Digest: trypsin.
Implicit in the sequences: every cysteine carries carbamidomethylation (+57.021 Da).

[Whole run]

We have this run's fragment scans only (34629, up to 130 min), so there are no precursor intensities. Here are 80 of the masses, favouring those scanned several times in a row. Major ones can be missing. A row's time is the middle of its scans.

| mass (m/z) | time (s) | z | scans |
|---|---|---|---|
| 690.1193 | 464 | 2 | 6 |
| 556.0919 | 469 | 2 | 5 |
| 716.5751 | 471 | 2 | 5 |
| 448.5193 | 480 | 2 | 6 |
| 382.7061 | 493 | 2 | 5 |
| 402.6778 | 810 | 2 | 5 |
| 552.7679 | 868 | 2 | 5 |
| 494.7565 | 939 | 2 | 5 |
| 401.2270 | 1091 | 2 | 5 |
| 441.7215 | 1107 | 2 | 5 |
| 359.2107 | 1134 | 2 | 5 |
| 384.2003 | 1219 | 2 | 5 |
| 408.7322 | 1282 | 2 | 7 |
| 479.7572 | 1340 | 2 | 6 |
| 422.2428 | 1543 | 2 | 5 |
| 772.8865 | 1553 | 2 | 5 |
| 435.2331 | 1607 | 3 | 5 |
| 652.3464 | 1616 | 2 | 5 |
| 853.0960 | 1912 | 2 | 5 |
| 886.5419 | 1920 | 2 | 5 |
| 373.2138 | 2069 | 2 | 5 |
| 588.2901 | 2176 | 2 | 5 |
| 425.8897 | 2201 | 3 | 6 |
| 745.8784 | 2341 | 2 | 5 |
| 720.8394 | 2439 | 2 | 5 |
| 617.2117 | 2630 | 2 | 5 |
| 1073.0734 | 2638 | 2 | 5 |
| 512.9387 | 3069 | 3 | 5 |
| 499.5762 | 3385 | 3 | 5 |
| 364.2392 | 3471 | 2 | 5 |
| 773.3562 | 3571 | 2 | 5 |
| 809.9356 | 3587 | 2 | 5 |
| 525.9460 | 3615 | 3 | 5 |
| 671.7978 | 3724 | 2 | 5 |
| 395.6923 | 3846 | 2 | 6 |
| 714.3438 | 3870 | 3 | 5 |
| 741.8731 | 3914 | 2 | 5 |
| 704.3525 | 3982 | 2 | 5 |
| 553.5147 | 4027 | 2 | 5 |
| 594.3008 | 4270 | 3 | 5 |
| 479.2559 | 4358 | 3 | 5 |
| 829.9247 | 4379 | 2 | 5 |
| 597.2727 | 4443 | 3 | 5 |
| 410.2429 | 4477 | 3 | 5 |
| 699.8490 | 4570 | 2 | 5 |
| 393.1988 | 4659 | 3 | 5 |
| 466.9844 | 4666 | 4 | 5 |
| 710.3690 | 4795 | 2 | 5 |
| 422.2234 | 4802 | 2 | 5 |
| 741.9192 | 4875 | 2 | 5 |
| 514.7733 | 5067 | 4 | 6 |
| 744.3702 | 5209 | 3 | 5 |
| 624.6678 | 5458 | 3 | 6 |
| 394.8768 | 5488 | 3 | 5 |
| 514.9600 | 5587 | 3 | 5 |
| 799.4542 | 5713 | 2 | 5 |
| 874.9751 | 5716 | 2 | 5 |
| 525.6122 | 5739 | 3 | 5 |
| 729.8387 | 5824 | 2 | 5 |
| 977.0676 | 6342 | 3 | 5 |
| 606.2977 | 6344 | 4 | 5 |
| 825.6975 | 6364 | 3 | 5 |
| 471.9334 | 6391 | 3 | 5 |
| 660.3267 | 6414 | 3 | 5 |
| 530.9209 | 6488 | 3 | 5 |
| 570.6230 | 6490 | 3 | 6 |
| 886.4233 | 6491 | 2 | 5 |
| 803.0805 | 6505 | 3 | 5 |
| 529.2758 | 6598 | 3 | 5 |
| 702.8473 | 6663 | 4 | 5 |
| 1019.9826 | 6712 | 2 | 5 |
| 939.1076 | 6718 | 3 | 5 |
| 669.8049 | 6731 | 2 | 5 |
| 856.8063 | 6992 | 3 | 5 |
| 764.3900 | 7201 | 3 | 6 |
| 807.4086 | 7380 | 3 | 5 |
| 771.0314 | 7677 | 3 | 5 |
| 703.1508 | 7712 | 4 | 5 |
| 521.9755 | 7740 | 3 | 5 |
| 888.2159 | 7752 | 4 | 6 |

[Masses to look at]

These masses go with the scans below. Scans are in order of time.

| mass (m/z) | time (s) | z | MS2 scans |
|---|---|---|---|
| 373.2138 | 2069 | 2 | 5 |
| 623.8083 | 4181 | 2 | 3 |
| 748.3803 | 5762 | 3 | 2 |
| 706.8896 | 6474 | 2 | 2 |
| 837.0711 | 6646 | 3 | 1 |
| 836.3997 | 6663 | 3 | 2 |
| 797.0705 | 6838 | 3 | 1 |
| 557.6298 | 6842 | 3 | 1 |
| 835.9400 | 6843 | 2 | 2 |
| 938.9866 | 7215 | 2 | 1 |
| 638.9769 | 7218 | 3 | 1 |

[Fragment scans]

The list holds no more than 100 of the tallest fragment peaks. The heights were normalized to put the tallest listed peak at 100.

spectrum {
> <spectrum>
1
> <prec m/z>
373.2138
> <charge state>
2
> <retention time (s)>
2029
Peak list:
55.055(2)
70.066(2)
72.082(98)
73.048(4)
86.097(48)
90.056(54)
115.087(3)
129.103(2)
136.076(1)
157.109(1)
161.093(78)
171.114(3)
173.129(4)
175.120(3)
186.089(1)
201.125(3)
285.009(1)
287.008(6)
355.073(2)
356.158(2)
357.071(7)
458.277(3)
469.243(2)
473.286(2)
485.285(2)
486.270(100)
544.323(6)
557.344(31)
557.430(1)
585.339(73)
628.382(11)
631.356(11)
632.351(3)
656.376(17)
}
Explained peaks: y1 +A = 90.056, y2 +A = 161.093, b5 = 585.339, b6 +A = 656.376, a5 = 557.344, a6 = 628.382, Imm-V = 72.082, Imm-L/I = 86.097
Proposed peptides: {"RLVESAA": 0.50}

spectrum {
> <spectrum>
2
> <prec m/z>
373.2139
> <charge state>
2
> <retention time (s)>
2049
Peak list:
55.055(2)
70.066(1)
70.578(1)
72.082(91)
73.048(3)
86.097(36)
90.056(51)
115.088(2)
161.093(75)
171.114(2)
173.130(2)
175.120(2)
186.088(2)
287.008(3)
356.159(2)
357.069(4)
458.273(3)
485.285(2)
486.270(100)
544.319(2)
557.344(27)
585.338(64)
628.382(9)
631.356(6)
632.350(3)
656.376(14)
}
Explained peaks: y1 +A = 90.056, y2 +A = 161.093, b5 = 585.338, b6 +A = 656.376, a5 = 557.344, a6 = 628.382, Imm-V = 72.082, Imm-L/I = 86.097
Proposed peptides: {"RLVESAA": 0.50}

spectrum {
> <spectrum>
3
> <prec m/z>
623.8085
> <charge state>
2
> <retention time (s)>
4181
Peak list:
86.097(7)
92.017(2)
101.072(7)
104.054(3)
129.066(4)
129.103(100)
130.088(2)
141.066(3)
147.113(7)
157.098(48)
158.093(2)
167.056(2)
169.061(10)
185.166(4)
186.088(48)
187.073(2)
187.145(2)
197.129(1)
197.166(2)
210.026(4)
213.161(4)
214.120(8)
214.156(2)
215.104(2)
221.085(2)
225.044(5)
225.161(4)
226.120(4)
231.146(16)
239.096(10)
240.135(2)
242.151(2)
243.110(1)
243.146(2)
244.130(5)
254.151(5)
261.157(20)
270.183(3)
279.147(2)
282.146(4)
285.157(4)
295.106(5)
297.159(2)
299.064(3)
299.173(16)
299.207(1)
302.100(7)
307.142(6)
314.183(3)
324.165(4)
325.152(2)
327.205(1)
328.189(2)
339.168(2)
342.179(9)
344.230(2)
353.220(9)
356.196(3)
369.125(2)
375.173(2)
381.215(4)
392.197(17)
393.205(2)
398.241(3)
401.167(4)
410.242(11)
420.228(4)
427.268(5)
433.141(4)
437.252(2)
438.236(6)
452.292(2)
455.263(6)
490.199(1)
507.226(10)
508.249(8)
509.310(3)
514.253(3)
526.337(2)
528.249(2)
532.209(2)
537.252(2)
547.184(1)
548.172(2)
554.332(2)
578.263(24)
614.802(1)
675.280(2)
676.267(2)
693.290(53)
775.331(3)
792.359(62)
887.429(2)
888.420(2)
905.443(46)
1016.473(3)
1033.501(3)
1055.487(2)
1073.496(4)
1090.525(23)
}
Explained peaks: y1 +K = 147.113, y2 +N = 261.157, y3 +M = 392.197, y4 +D = 507.226, y5 +A = 578.263, y6 +D = 693.290, y7 +V = 792.359, y8 +L = 905.443, y9 +Q = 1033.501, y10 +G = 1090.525, b2 +GV = 157.098, b3 +G = 214.120, b4 +Q = 342.179, b5 +L = 455.263, b6 +V = 554.332, y1-NH3 = 130.088, y2-H2O = 243.146, y2-NH3 = 244.130, y3-NH3 = 375.173, y4-NH3 = 490.199, y6-H2O = 675.280, y6-NH3 = 676.267, y7-NH3 = 775.331, y8-H2O = 887.429, y8-NH3 = 888.420, y9-NH3 = 1016.473, y9-H2O++ = 508.249, y10-NH3 = 1073.496, y10-NH3++ = 537.252, b4-H2O = 324.165, b4-NH3 = 325.152, b5-H2O = 437.252, b5-NH3 = 438.236, a2 = 129.103, a4 = 314.183, a5 = 427.268, a6 = 526.337, prec-H2O++ = 614.802, GQ-CO internal = 158.093, LV-CO internal = 185.166, GQ internal = 186.088, DA internal = 187.073, LV internal = 213.161, QL-CO internal = 214.156, VD internal = 215.104, QL internal = 242.151, VGQ internal = 285.157, GQL internal = 299.173, DAD internal = 302.100, LVD internal = 328.189, VGQL internal = 398.241, VDAD internal = 401.167, DADM internal = 433.141, Imm-L/I = 86.097, Imm-Q = 101.072, Imm-M = 104.054
Proposed peptides: {"GVGQLVDADMNK": 0.99}

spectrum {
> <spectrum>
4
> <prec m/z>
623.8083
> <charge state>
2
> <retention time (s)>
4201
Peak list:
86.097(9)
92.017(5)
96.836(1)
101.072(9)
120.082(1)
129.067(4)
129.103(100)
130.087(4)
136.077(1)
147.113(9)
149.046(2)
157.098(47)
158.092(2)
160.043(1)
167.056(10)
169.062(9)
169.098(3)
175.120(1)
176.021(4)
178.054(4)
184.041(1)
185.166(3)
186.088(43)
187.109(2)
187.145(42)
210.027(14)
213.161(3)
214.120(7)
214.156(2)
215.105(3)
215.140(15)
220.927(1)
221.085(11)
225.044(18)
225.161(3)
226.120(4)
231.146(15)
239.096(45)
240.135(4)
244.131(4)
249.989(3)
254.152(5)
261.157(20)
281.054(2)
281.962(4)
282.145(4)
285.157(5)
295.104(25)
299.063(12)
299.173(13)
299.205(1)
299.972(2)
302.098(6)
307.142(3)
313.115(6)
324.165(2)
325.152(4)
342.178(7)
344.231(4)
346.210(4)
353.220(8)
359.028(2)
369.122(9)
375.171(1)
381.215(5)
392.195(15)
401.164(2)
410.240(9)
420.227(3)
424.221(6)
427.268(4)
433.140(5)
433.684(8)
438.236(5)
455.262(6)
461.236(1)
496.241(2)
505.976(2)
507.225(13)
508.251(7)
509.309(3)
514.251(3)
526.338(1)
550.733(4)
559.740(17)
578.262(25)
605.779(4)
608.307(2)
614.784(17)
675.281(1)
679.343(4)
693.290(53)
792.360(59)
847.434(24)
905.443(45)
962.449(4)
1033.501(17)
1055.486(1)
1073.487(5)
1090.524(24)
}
The same precursor as scan 3 and at about the same time. The peaks in common include scan 3's y3, y4, y5, y6, y7, y8, y9 and y10.
Explained peaks: y1 +K = 147.113, y2 +N = 261.157, y3 +M = 392.195, y4 +D = 507.225, y5 +A = 578.262, y6 +D = 693.290, y7 +V = 792.360, y8 +L = 905.443, y9 +Q = 1033.501, y10 +G = 1090.524, b2 +GV = 157.098, b3 +G = 214.120, b4 +Q = 342.178, b5 +L = 455.262, y1-NH3 = 130.087, y2-NH3 = 244.131, y3-NH3 = 375.171, y6-H2O = 675.281, y9-H2O++ = 508.251, y10-NH3 = 1073.487, b4-H2O = 324.165, b4-NH3 = 325.152, b5-NH3 = 438.236, a2 = 129.103, a5 = 427.268, GQ-CO internal = 158.092, LV-CO internal = 185.166, GQ internal = 186.088, VD-CO internal = 187.109, LV internal = 213.161, VD internal = 215.105, VGQ internal = 285.157, GQL internal = 299.173, DAD internal = 302.098, DADM internal = 433.140, Imm-L/I = 86.097, Imm-Q = 101.072
Proposed peptides: {"GVGQLVDADMNK": 0.99}

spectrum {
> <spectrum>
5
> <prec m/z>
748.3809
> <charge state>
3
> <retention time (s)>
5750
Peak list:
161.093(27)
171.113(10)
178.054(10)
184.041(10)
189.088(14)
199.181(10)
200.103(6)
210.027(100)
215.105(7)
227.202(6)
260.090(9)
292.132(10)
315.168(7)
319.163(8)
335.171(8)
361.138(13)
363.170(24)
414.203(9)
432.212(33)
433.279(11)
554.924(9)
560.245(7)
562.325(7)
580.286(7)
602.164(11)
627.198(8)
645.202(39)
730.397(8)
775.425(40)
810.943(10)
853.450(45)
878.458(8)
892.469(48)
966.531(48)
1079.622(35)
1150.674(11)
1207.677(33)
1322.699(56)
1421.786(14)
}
Explained peaks: y4 = 433.279, y5 +E = 562.325, y7 +YQ = 853.450, y8 +L = 966.531, y9 +L = 1079.622, y10 +A = 1150.674, y11 +G = 1207.677, y12 +D = 1322.699, y13 +V = 1421.786, y15++ +GA = 775.425, y16++ +A = 810.943, y17++ +Y = 892.469, b2 +TS = 189.088, b4 +DG = 361.138, a2 = 161.093, AV internal = 171.113, AGA internal = 200.103, VD internal = 215.105, SDG internal = 260.090, YQ internal = 292.132, YAGA internal = 363.170
Proposed peptides: {"TSDGVYAGAVDGALLYQESAKK": 0.99}

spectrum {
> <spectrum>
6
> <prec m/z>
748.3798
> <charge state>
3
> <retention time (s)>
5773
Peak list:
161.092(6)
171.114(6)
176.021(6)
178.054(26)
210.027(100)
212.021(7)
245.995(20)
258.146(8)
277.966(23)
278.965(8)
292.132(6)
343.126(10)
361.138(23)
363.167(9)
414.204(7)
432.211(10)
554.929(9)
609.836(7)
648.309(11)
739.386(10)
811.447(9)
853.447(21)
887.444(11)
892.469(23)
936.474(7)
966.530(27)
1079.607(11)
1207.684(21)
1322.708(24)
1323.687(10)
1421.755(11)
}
Same precursor as scan 5 and at about the same time. Shared peaks include scan 5's b4, y7, y8, y9, y11, y12, y13 and y17++.
Explained peaks: y7 = 853.447, y8 +L = 966.530, y9 +L = 1079.607, y11 +GA = 1207.684, y12 +D = 1322.708, y13 +V = 1421.755, y17++ = 892.469, b4 = 361.138, b4-H2O = 343.126, a2 = 161.092, YAG internal = 292.132, YAGA internal = 363.167
Proposed peptides: {"TSDGVYAGAVDGALLYQESAKK": 0.90}

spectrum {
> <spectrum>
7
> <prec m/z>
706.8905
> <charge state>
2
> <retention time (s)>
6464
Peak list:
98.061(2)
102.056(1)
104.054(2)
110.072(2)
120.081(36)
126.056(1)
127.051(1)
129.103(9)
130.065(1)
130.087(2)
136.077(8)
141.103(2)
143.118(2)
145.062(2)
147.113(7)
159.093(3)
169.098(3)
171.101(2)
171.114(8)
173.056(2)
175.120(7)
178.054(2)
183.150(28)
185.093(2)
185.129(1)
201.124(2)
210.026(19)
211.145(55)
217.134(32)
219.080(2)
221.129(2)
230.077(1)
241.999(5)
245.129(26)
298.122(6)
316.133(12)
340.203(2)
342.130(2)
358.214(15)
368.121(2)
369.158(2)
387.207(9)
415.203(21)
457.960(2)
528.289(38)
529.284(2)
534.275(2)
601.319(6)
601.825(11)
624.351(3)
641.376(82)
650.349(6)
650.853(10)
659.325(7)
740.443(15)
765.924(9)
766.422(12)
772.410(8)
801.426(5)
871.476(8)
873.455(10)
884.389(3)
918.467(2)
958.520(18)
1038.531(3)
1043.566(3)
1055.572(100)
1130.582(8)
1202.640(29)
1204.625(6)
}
Explained peaks: y1 +R = 175.120, y7 = 641.376, y8 +V = 740.443, y10 +SM = 958.520, y11 +P = 1055.572, y11++ = 528.289, y12 +F = 1202.640, y12++ = 601.825, y13++ +P = 650.349, b2 +IP = 211.145, b3 +F = 358.214, b7 = 772.410, y7-NH3 = 624.351, b3-H2O = 340.203, a2 = 183.150, GL-CO internal = 143.118, GL internal = 171.114, PS internal = 185.093, LA internal = 185.129, PF-CO internal = 217.134, SM internal = 219.080, PF internal = 245.129, PSM-H2O internal = 298.122, PSM internal = 316.133, PSMV internal = 415.203, PFPSMV internal = 659.325, Imm-M = 104.054, Imm-F = 120.081, y13++ 13C = 650.853
Proposed peptides: {"IPFPSMVPGLAAGR": 0.99}

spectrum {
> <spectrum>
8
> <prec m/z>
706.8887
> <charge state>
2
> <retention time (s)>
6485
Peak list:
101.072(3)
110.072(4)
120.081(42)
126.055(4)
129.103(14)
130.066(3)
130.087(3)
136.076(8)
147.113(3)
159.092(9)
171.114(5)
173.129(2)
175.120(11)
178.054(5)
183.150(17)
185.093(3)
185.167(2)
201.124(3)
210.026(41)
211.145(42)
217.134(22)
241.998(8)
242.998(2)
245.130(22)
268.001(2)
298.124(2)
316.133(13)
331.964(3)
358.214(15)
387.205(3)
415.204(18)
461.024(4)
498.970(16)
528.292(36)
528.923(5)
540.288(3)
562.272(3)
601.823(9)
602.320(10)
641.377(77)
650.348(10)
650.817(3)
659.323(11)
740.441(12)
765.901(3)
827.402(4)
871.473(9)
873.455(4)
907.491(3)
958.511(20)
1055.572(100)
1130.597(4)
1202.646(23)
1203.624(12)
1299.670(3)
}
Same precursor as scan 7 and at about the same time. Shared peaks include scan 7's y7, y8, y10, y11, y11++, y12, y12++ and y13++.
Explained peaks: y1 +R = 175.120, y7 = 641.377, y8 +V = 740.441, y9 +M = 871.473, y10 +S = 958.511, y11 +P = 1055.572, y11++ = 528.292, y12 +F = 1202.646, y12++ = 601.823, y13 +P = 1299.670, y13++ = 650.348, b2 +IP = 211.145, b3 +F = 358.214, a2 = 183.150, GL internal = 171.114, PS internal = 185.093, PF-CO internal = 217.134, PF internal = 245.130, PSM-H2O internal = 298.124, PSM internal = 316.133, PSMV internal = 415.204, PFPSMV internal = 659.323, Imm-F = 120.081, y12++ 13C = 602.320
Proposed peptides: {"IPFPSMVPGLAAGR": 0.99}

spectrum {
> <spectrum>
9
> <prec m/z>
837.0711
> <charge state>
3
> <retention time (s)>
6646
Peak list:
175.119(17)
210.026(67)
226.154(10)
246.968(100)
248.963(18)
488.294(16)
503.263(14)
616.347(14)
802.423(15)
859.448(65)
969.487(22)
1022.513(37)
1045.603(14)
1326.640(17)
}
Explained peaks: y1 +R = 175.119, y4 +VND = 503.263, y5 +L = 616.347, y6 +W = 802.423, y7 +G = 859.448, y8 +Y = 1022.513
Proposed peptides: {"EAAGEAPKVPEENYYGWLVNDR isolated at M+2": 0.90}

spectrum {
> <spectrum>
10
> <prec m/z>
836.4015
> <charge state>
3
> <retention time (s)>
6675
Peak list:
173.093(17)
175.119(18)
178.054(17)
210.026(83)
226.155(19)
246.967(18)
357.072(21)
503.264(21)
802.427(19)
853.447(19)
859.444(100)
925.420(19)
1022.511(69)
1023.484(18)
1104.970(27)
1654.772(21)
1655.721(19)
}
Explained peaks: y1 +R = 175.119, y4 +VND = 503.264, y6 +WL = 802.427, y7 +G = 859.444, y8 +Y = 1022.511, y13 = 1654.772, b9 = 853.447, a2 = 173.093, PK internal = 226.155
Proposed peptides: {"EAAGEAPKVPEENYYGWLVNDR": 0.90}

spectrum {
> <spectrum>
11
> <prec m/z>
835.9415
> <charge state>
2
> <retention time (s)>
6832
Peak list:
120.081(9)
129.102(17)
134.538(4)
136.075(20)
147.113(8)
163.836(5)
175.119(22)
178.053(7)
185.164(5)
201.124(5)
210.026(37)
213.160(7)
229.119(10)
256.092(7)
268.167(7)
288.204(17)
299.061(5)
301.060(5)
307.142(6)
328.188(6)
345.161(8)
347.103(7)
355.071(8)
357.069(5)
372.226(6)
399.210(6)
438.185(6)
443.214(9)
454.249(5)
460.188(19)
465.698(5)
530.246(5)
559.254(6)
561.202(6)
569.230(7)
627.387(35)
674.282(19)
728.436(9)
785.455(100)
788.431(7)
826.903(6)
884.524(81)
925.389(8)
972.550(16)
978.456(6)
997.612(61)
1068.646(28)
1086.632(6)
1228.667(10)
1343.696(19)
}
Explained peaks: y1 +R = 175.119, y2 +I = 288.204, y5 +PLE = 627.387, y6 +T = 728.436, y7 +G = 785.455, y8 +V = 884.524, y9 +I = 997.612, y10 +A = 1068.646, y11 +C = 1228.667, y12 +D = 1343.696, b2 +LD = 229.119, b3 +V = 328.188, b4 +D = 443.214, b6 +CA = 674.282, a2 = 201.124, IV-CO internal = 185.164, IV internal = 213.160, CAI internal = 345.161, DCA internal = 347.103, DCAI internal = 460.188
Proposed peptides: {"LDVDCAIVGTPLEIR": 0.99}

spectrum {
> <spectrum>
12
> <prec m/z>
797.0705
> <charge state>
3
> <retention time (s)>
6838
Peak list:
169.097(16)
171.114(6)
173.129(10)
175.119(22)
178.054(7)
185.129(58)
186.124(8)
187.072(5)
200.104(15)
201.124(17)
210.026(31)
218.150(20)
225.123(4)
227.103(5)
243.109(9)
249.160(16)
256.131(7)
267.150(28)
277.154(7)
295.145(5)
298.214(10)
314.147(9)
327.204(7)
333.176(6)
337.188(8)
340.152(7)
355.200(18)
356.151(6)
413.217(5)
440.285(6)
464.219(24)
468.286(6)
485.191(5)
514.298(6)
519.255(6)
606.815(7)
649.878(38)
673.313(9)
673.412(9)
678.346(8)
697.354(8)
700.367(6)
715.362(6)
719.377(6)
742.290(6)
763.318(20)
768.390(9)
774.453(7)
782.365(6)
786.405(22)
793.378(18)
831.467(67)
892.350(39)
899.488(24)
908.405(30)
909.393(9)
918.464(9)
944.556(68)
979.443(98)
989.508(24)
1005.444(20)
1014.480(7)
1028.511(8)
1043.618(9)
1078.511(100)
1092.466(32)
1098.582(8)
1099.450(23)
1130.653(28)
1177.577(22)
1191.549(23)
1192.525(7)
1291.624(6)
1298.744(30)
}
Explained peaks: y2 +AK = 218.150, y3 +D = 333.176, y4 +M = 464.219, y6 +TI = 678.346, y7 +D = 793.378, y8 +D = 908.405, y9 +A = 979.443, y10 +V = 1078.511, y11 +V = 1177.577, y12 +N = 1291.624, b2 +AL = 185.129, b3 +L = 298.214, b7 = 715.362, b8 +A = 786.405, b9 +L = 899.488, b11 +AQ = 1098.582, y2-NH3 = 201.124, b7-H2O = 697.354, b8-H2O = 768.390, AQN internal = 314.147, AQNV internal = 413.217
Proposed peptides: {"ALLSSDQALAQNVVADDTIMDAK": 0.99}

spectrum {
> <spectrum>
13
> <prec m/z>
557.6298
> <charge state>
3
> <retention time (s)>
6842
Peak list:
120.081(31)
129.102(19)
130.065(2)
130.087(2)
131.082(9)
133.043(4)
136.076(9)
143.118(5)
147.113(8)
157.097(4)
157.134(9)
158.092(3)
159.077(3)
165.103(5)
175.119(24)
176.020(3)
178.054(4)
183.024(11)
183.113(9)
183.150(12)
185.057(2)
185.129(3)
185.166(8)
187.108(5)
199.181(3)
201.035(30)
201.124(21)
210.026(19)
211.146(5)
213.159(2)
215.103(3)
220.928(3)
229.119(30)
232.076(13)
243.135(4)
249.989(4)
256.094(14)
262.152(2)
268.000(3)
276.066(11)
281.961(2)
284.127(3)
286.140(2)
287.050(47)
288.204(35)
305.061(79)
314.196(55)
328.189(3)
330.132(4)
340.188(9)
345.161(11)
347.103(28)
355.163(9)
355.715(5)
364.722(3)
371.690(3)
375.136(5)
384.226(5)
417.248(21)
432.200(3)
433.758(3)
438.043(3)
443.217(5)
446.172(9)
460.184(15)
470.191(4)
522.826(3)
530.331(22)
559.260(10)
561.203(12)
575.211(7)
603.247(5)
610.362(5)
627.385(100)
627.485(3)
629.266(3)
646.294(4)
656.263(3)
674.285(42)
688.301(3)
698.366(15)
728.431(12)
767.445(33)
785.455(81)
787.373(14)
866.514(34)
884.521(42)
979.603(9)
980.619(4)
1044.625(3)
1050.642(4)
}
The same neutral mass as scan 11, at another charge and at about the same time. Shared peaks include that scan's b4, b6, y1, y2, y5, y6, y7 and y8.
Explained peaks: y1 +R = 175.119, y2 +I = 288.204, y3 +E = 417.248, y4 +L = 530.331, y5 +P = 627.385, y5++ = 314.196, y6 +T = 728.431, y6++ = 364.722, y7 +G = 785.455, y8 +V = 884.521, b2 +LD = 229.119, b3 +V = 328.189, b4 +D = 443.217, b5 +C = 603.247, b6 +A = 674.285, b7 +I = 787.373, y1-NH3 = 158.092, y5-NH3 = 610.362, y6-H2O++ = 355.715, y7-H2O = 767.445, y7-H2O++ = 384.226, y8-H2O = 866.514, y8-H2O++ = 433.758, y9-H2O = 979.603, y10-H2O = 1050.642, a2 = 201.124, VG-CO internal = 129.102, GT-CO internal = 131.082, VG internal = 157.097, AI-CO internal = 157.134, GT internal = 159.077, PL-CO internal = 183.150, AI internal = 185.129, IV-CO internal = 185.166, DV-CO internal = 187.108, PL internal = 211.146, IV internal = 213.159, DV internal = 215.103, CA internal = 232.076, LE internal = 243.135, DC internal = 276.066, DVD internal = 330.132, PLE internal = 340.188, CAI internal = 345.161, DCA internal = 347.103, VDC internal = 375.136, VDCA internal = 446.172, Imm-C(cam) = 133.043
Proposed peptides: {"LDVDCAIVGTPLEIR": 0.99}

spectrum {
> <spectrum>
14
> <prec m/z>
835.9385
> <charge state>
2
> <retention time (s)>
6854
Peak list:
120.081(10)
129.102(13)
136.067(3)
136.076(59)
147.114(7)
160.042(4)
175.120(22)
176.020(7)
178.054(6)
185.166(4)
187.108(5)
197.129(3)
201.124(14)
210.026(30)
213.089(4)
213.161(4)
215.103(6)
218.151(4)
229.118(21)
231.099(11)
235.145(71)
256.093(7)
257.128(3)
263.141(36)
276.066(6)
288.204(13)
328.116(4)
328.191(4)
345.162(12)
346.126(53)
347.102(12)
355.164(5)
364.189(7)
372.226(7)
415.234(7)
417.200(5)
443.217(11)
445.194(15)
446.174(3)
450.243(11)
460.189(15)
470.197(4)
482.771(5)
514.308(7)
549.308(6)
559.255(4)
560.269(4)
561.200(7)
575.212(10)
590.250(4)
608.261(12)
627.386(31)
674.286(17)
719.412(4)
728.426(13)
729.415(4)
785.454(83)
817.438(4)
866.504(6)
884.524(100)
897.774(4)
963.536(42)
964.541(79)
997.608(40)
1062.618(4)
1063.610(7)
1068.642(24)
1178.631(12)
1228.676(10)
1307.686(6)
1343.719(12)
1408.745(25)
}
Same neutral mass as scan 13, in a different charge state and at about the same time. The peaks in common include that scan's b4, b6, y1, y2, y5, y6, y7 and y8.
Explained peaks: y1 +R = 175.120, y2 +I = 288.204, y5 +PLE = 627.386, y6 +T = 728.426, y7 +G = 785.454, y8 +V = 884.524, y9 +I = 997.608, y10 +A = 1068.642, y11 +C = 1228.676, y12 +D = 1343.719, b2 +LD = 229.118, b3 +V = 328.191, b4 +D = 443.217, b6 +CA = 674.286, y8-H2O = 866.504, a2 = 201.124, CAI internal = 345.162, DCA internal = 347.102, VDCA internal = 446.174, DCAI internal = 460.189
Proposed peptides: {"LDVDCAIVGTPLEIR": 0.90}
Likely also present: YVTEDVPFGLVMTAK (2+), giving y1 = 147.114, y2 = 218.151, b2 = 263.141, b3 = 364.189, y4 = 450.243, y5 = 549.308, b5 = 608.261, y7 = 719.412, y9 = 963.536

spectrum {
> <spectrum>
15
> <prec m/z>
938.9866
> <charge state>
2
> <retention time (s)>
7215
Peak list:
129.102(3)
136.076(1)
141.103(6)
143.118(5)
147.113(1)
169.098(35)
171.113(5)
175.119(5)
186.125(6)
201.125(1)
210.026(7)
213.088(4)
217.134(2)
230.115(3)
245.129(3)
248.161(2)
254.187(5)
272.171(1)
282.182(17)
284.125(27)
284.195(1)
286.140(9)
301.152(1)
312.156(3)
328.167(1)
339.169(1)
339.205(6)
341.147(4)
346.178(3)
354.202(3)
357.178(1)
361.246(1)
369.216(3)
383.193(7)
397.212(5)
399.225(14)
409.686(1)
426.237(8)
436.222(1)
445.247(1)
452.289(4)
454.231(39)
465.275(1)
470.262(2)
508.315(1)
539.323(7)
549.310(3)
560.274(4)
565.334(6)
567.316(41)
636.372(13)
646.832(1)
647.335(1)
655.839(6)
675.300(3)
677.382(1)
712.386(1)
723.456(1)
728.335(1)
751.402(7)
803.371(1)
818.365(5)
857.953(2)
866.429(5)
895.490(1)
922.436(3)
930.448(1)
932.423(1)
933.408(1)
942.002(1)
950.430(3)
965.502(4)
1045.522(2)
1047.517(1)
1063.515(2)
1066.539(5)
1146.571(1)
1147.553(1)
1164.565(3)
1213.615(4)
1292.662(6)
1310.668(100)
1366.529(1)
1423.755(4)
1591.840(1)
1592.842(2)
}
Explained peaks: y1 +K = 147.113, y2 +T = 248.161, y3 +L = 361.246, y4 +F = 508.315, y5 +G = 565.334, y6 +A = 636.372, y7 +D = 751.402, y8 +D = 866.429, y9 +V = 965.502, y10 +T = 1066.539, y11 +F = 1213.615, y12 +P = 1310.668, y12++ = 655.839, y13 +I = 1423.755, y13++ = 712.386, y15 +PA = 1591.840, b2 +GI = 171.113, b3 +D = 286.140, b4 +P = 383.193, b5 +A = 454.231, b6 +I = 567.316, y1-H2O = 129.102, y12-H2O = 1292.662, y12-H2O++ = 646.832, b5-H2O = 436.222, b6-H2O = 549.310, a2 = 143.118, a5 = 426.237, a6 = 539.323, PA-CO internal = 141.103, PA internal = 169.098, TV internal = 201.125, DP internal = 213.088, PF-CO internal = 217.134, PF internal = 245.129, PAI internal = 282.182, DPA internal = 284.125, PFT-H2O internal = 328.167, PFT internal = 346.178, IDPA internal = 397.212, PFTV internal = 445.247, PFTVD internal = 560.274, PFTVDD internal = 675.300, y12-H2O++ 13C = 647.335, y15 13C = 1592.842
Proposed peptides: {"GIDPAIPFTVDDAGFLTK": 0.99}

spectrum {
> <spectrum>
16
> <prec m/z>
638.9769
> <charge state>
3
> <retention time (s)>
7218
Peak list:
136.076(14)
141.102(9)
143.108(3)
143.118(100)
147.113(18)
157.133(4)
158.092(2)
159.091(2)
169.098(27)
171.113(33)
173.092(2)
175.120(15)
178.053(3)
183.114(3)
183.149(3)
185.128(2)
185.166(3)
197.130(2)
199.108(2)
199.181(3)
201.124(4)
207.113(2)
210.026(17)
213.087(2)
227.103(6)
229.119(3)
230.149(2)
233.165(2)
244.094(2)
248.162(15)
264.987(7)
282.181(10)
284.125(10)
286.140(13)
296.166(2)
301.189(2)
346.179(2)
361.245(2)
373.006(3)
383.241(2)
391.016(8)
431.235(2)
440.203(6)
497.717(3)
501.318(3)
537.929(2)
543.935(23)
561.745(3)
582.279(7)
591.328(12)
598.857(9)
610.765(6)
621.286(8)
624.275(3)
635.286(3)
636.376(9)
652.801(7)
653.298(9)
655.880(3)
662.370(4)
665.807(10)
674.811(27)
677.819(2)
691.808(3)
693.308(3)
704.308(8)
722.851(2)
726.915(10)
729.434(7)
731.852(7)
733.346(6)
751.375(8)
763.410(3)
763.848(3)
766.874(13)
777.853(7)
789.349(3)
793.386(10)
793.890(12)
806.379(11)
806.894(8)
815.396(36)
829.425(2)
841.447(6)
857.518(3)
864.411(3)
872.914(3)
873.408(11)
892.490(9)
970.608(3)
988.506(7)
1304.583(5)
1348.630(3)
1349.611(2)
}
Compared with scan 15, the neutral mass is about 37.95 Da heavier. The peaks in common include that scan's b2, b3, y1, y2, y3 and y6. Shifted by that mass, divided by the ion's charge: scan 15's y7 to 789.349, y12 to 1348.630, y12++ to 674.811.
Explained peaks: y1 +K = 147.113, y2 +T = 248.162, y3 +L = 361.245, y6 +AGF = 636.376, y7 +D(+37.95) = 789.349, y12 = 1348.630, y12++ = 674.811, y14++ +AI = 766.874, y15++ +P = 815.396, y15+++ = 543.935, y16++ +D = 872.914, y16+++ = 582.279, b2 +GI = 171.113, b3 +D = 286.140, y2-H2O = 230.149, y12-H2O++ = 665.807, y13-NH3++ = 722.851, y15-NH3++ = 806.894, y16-NH3++ = 864.411, a2 = 143.118, PA-CO internal = 141.102, AI-CO internal = 157.133, PA internal = 169.098, TV-H2O internal = 183.114, AI internal = 185.128, TV internal = 201.124, DP internal = 213.087, ID internal = 229.119, PAI internal = 282.181, DPA internal = 284.125, PFT internal = 346.179
Proposed peptides: {"GIDPAIPFTVDDAGFLTK, carrying a calcium ion in place of two protons (+37.947 Da) at an undetermined site": 0.90}

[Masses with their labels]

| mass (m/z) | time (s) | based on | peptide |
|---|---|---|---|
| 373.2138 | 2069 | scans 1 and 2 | RLVESAA (uncertain) |
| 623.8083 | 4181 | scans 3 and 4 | GVGQLVDADMNK |
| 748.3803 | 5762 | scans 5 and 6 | TSDGVYAGAVDGALLYQESAKK |
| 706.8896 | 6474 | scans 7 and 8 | IPFPSMVPGLAAGR |
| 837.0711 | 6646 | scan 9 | EAAGEAPKVPEENYYGWLVNDR isolated at M+2 |
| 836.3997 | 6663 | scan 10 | EAAGEAPKVPEENYYGWLVNDR |
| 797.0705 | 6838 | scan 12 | ALLSSDQALAQNVVADDTIMDAK |
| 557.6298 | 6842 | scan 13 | LDVDCAIVGTPLEIR |
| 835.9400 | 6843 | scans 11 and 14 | LDVDCAIVGTPLEIR |
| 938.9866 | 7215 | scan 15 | GIDPAIPFTVDDAGFLTK |
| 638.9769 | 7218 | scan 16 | GIDPAIPFTVDDAGFLTK plus a calcium ion in place of two protons (+37.947 Da), site not determined |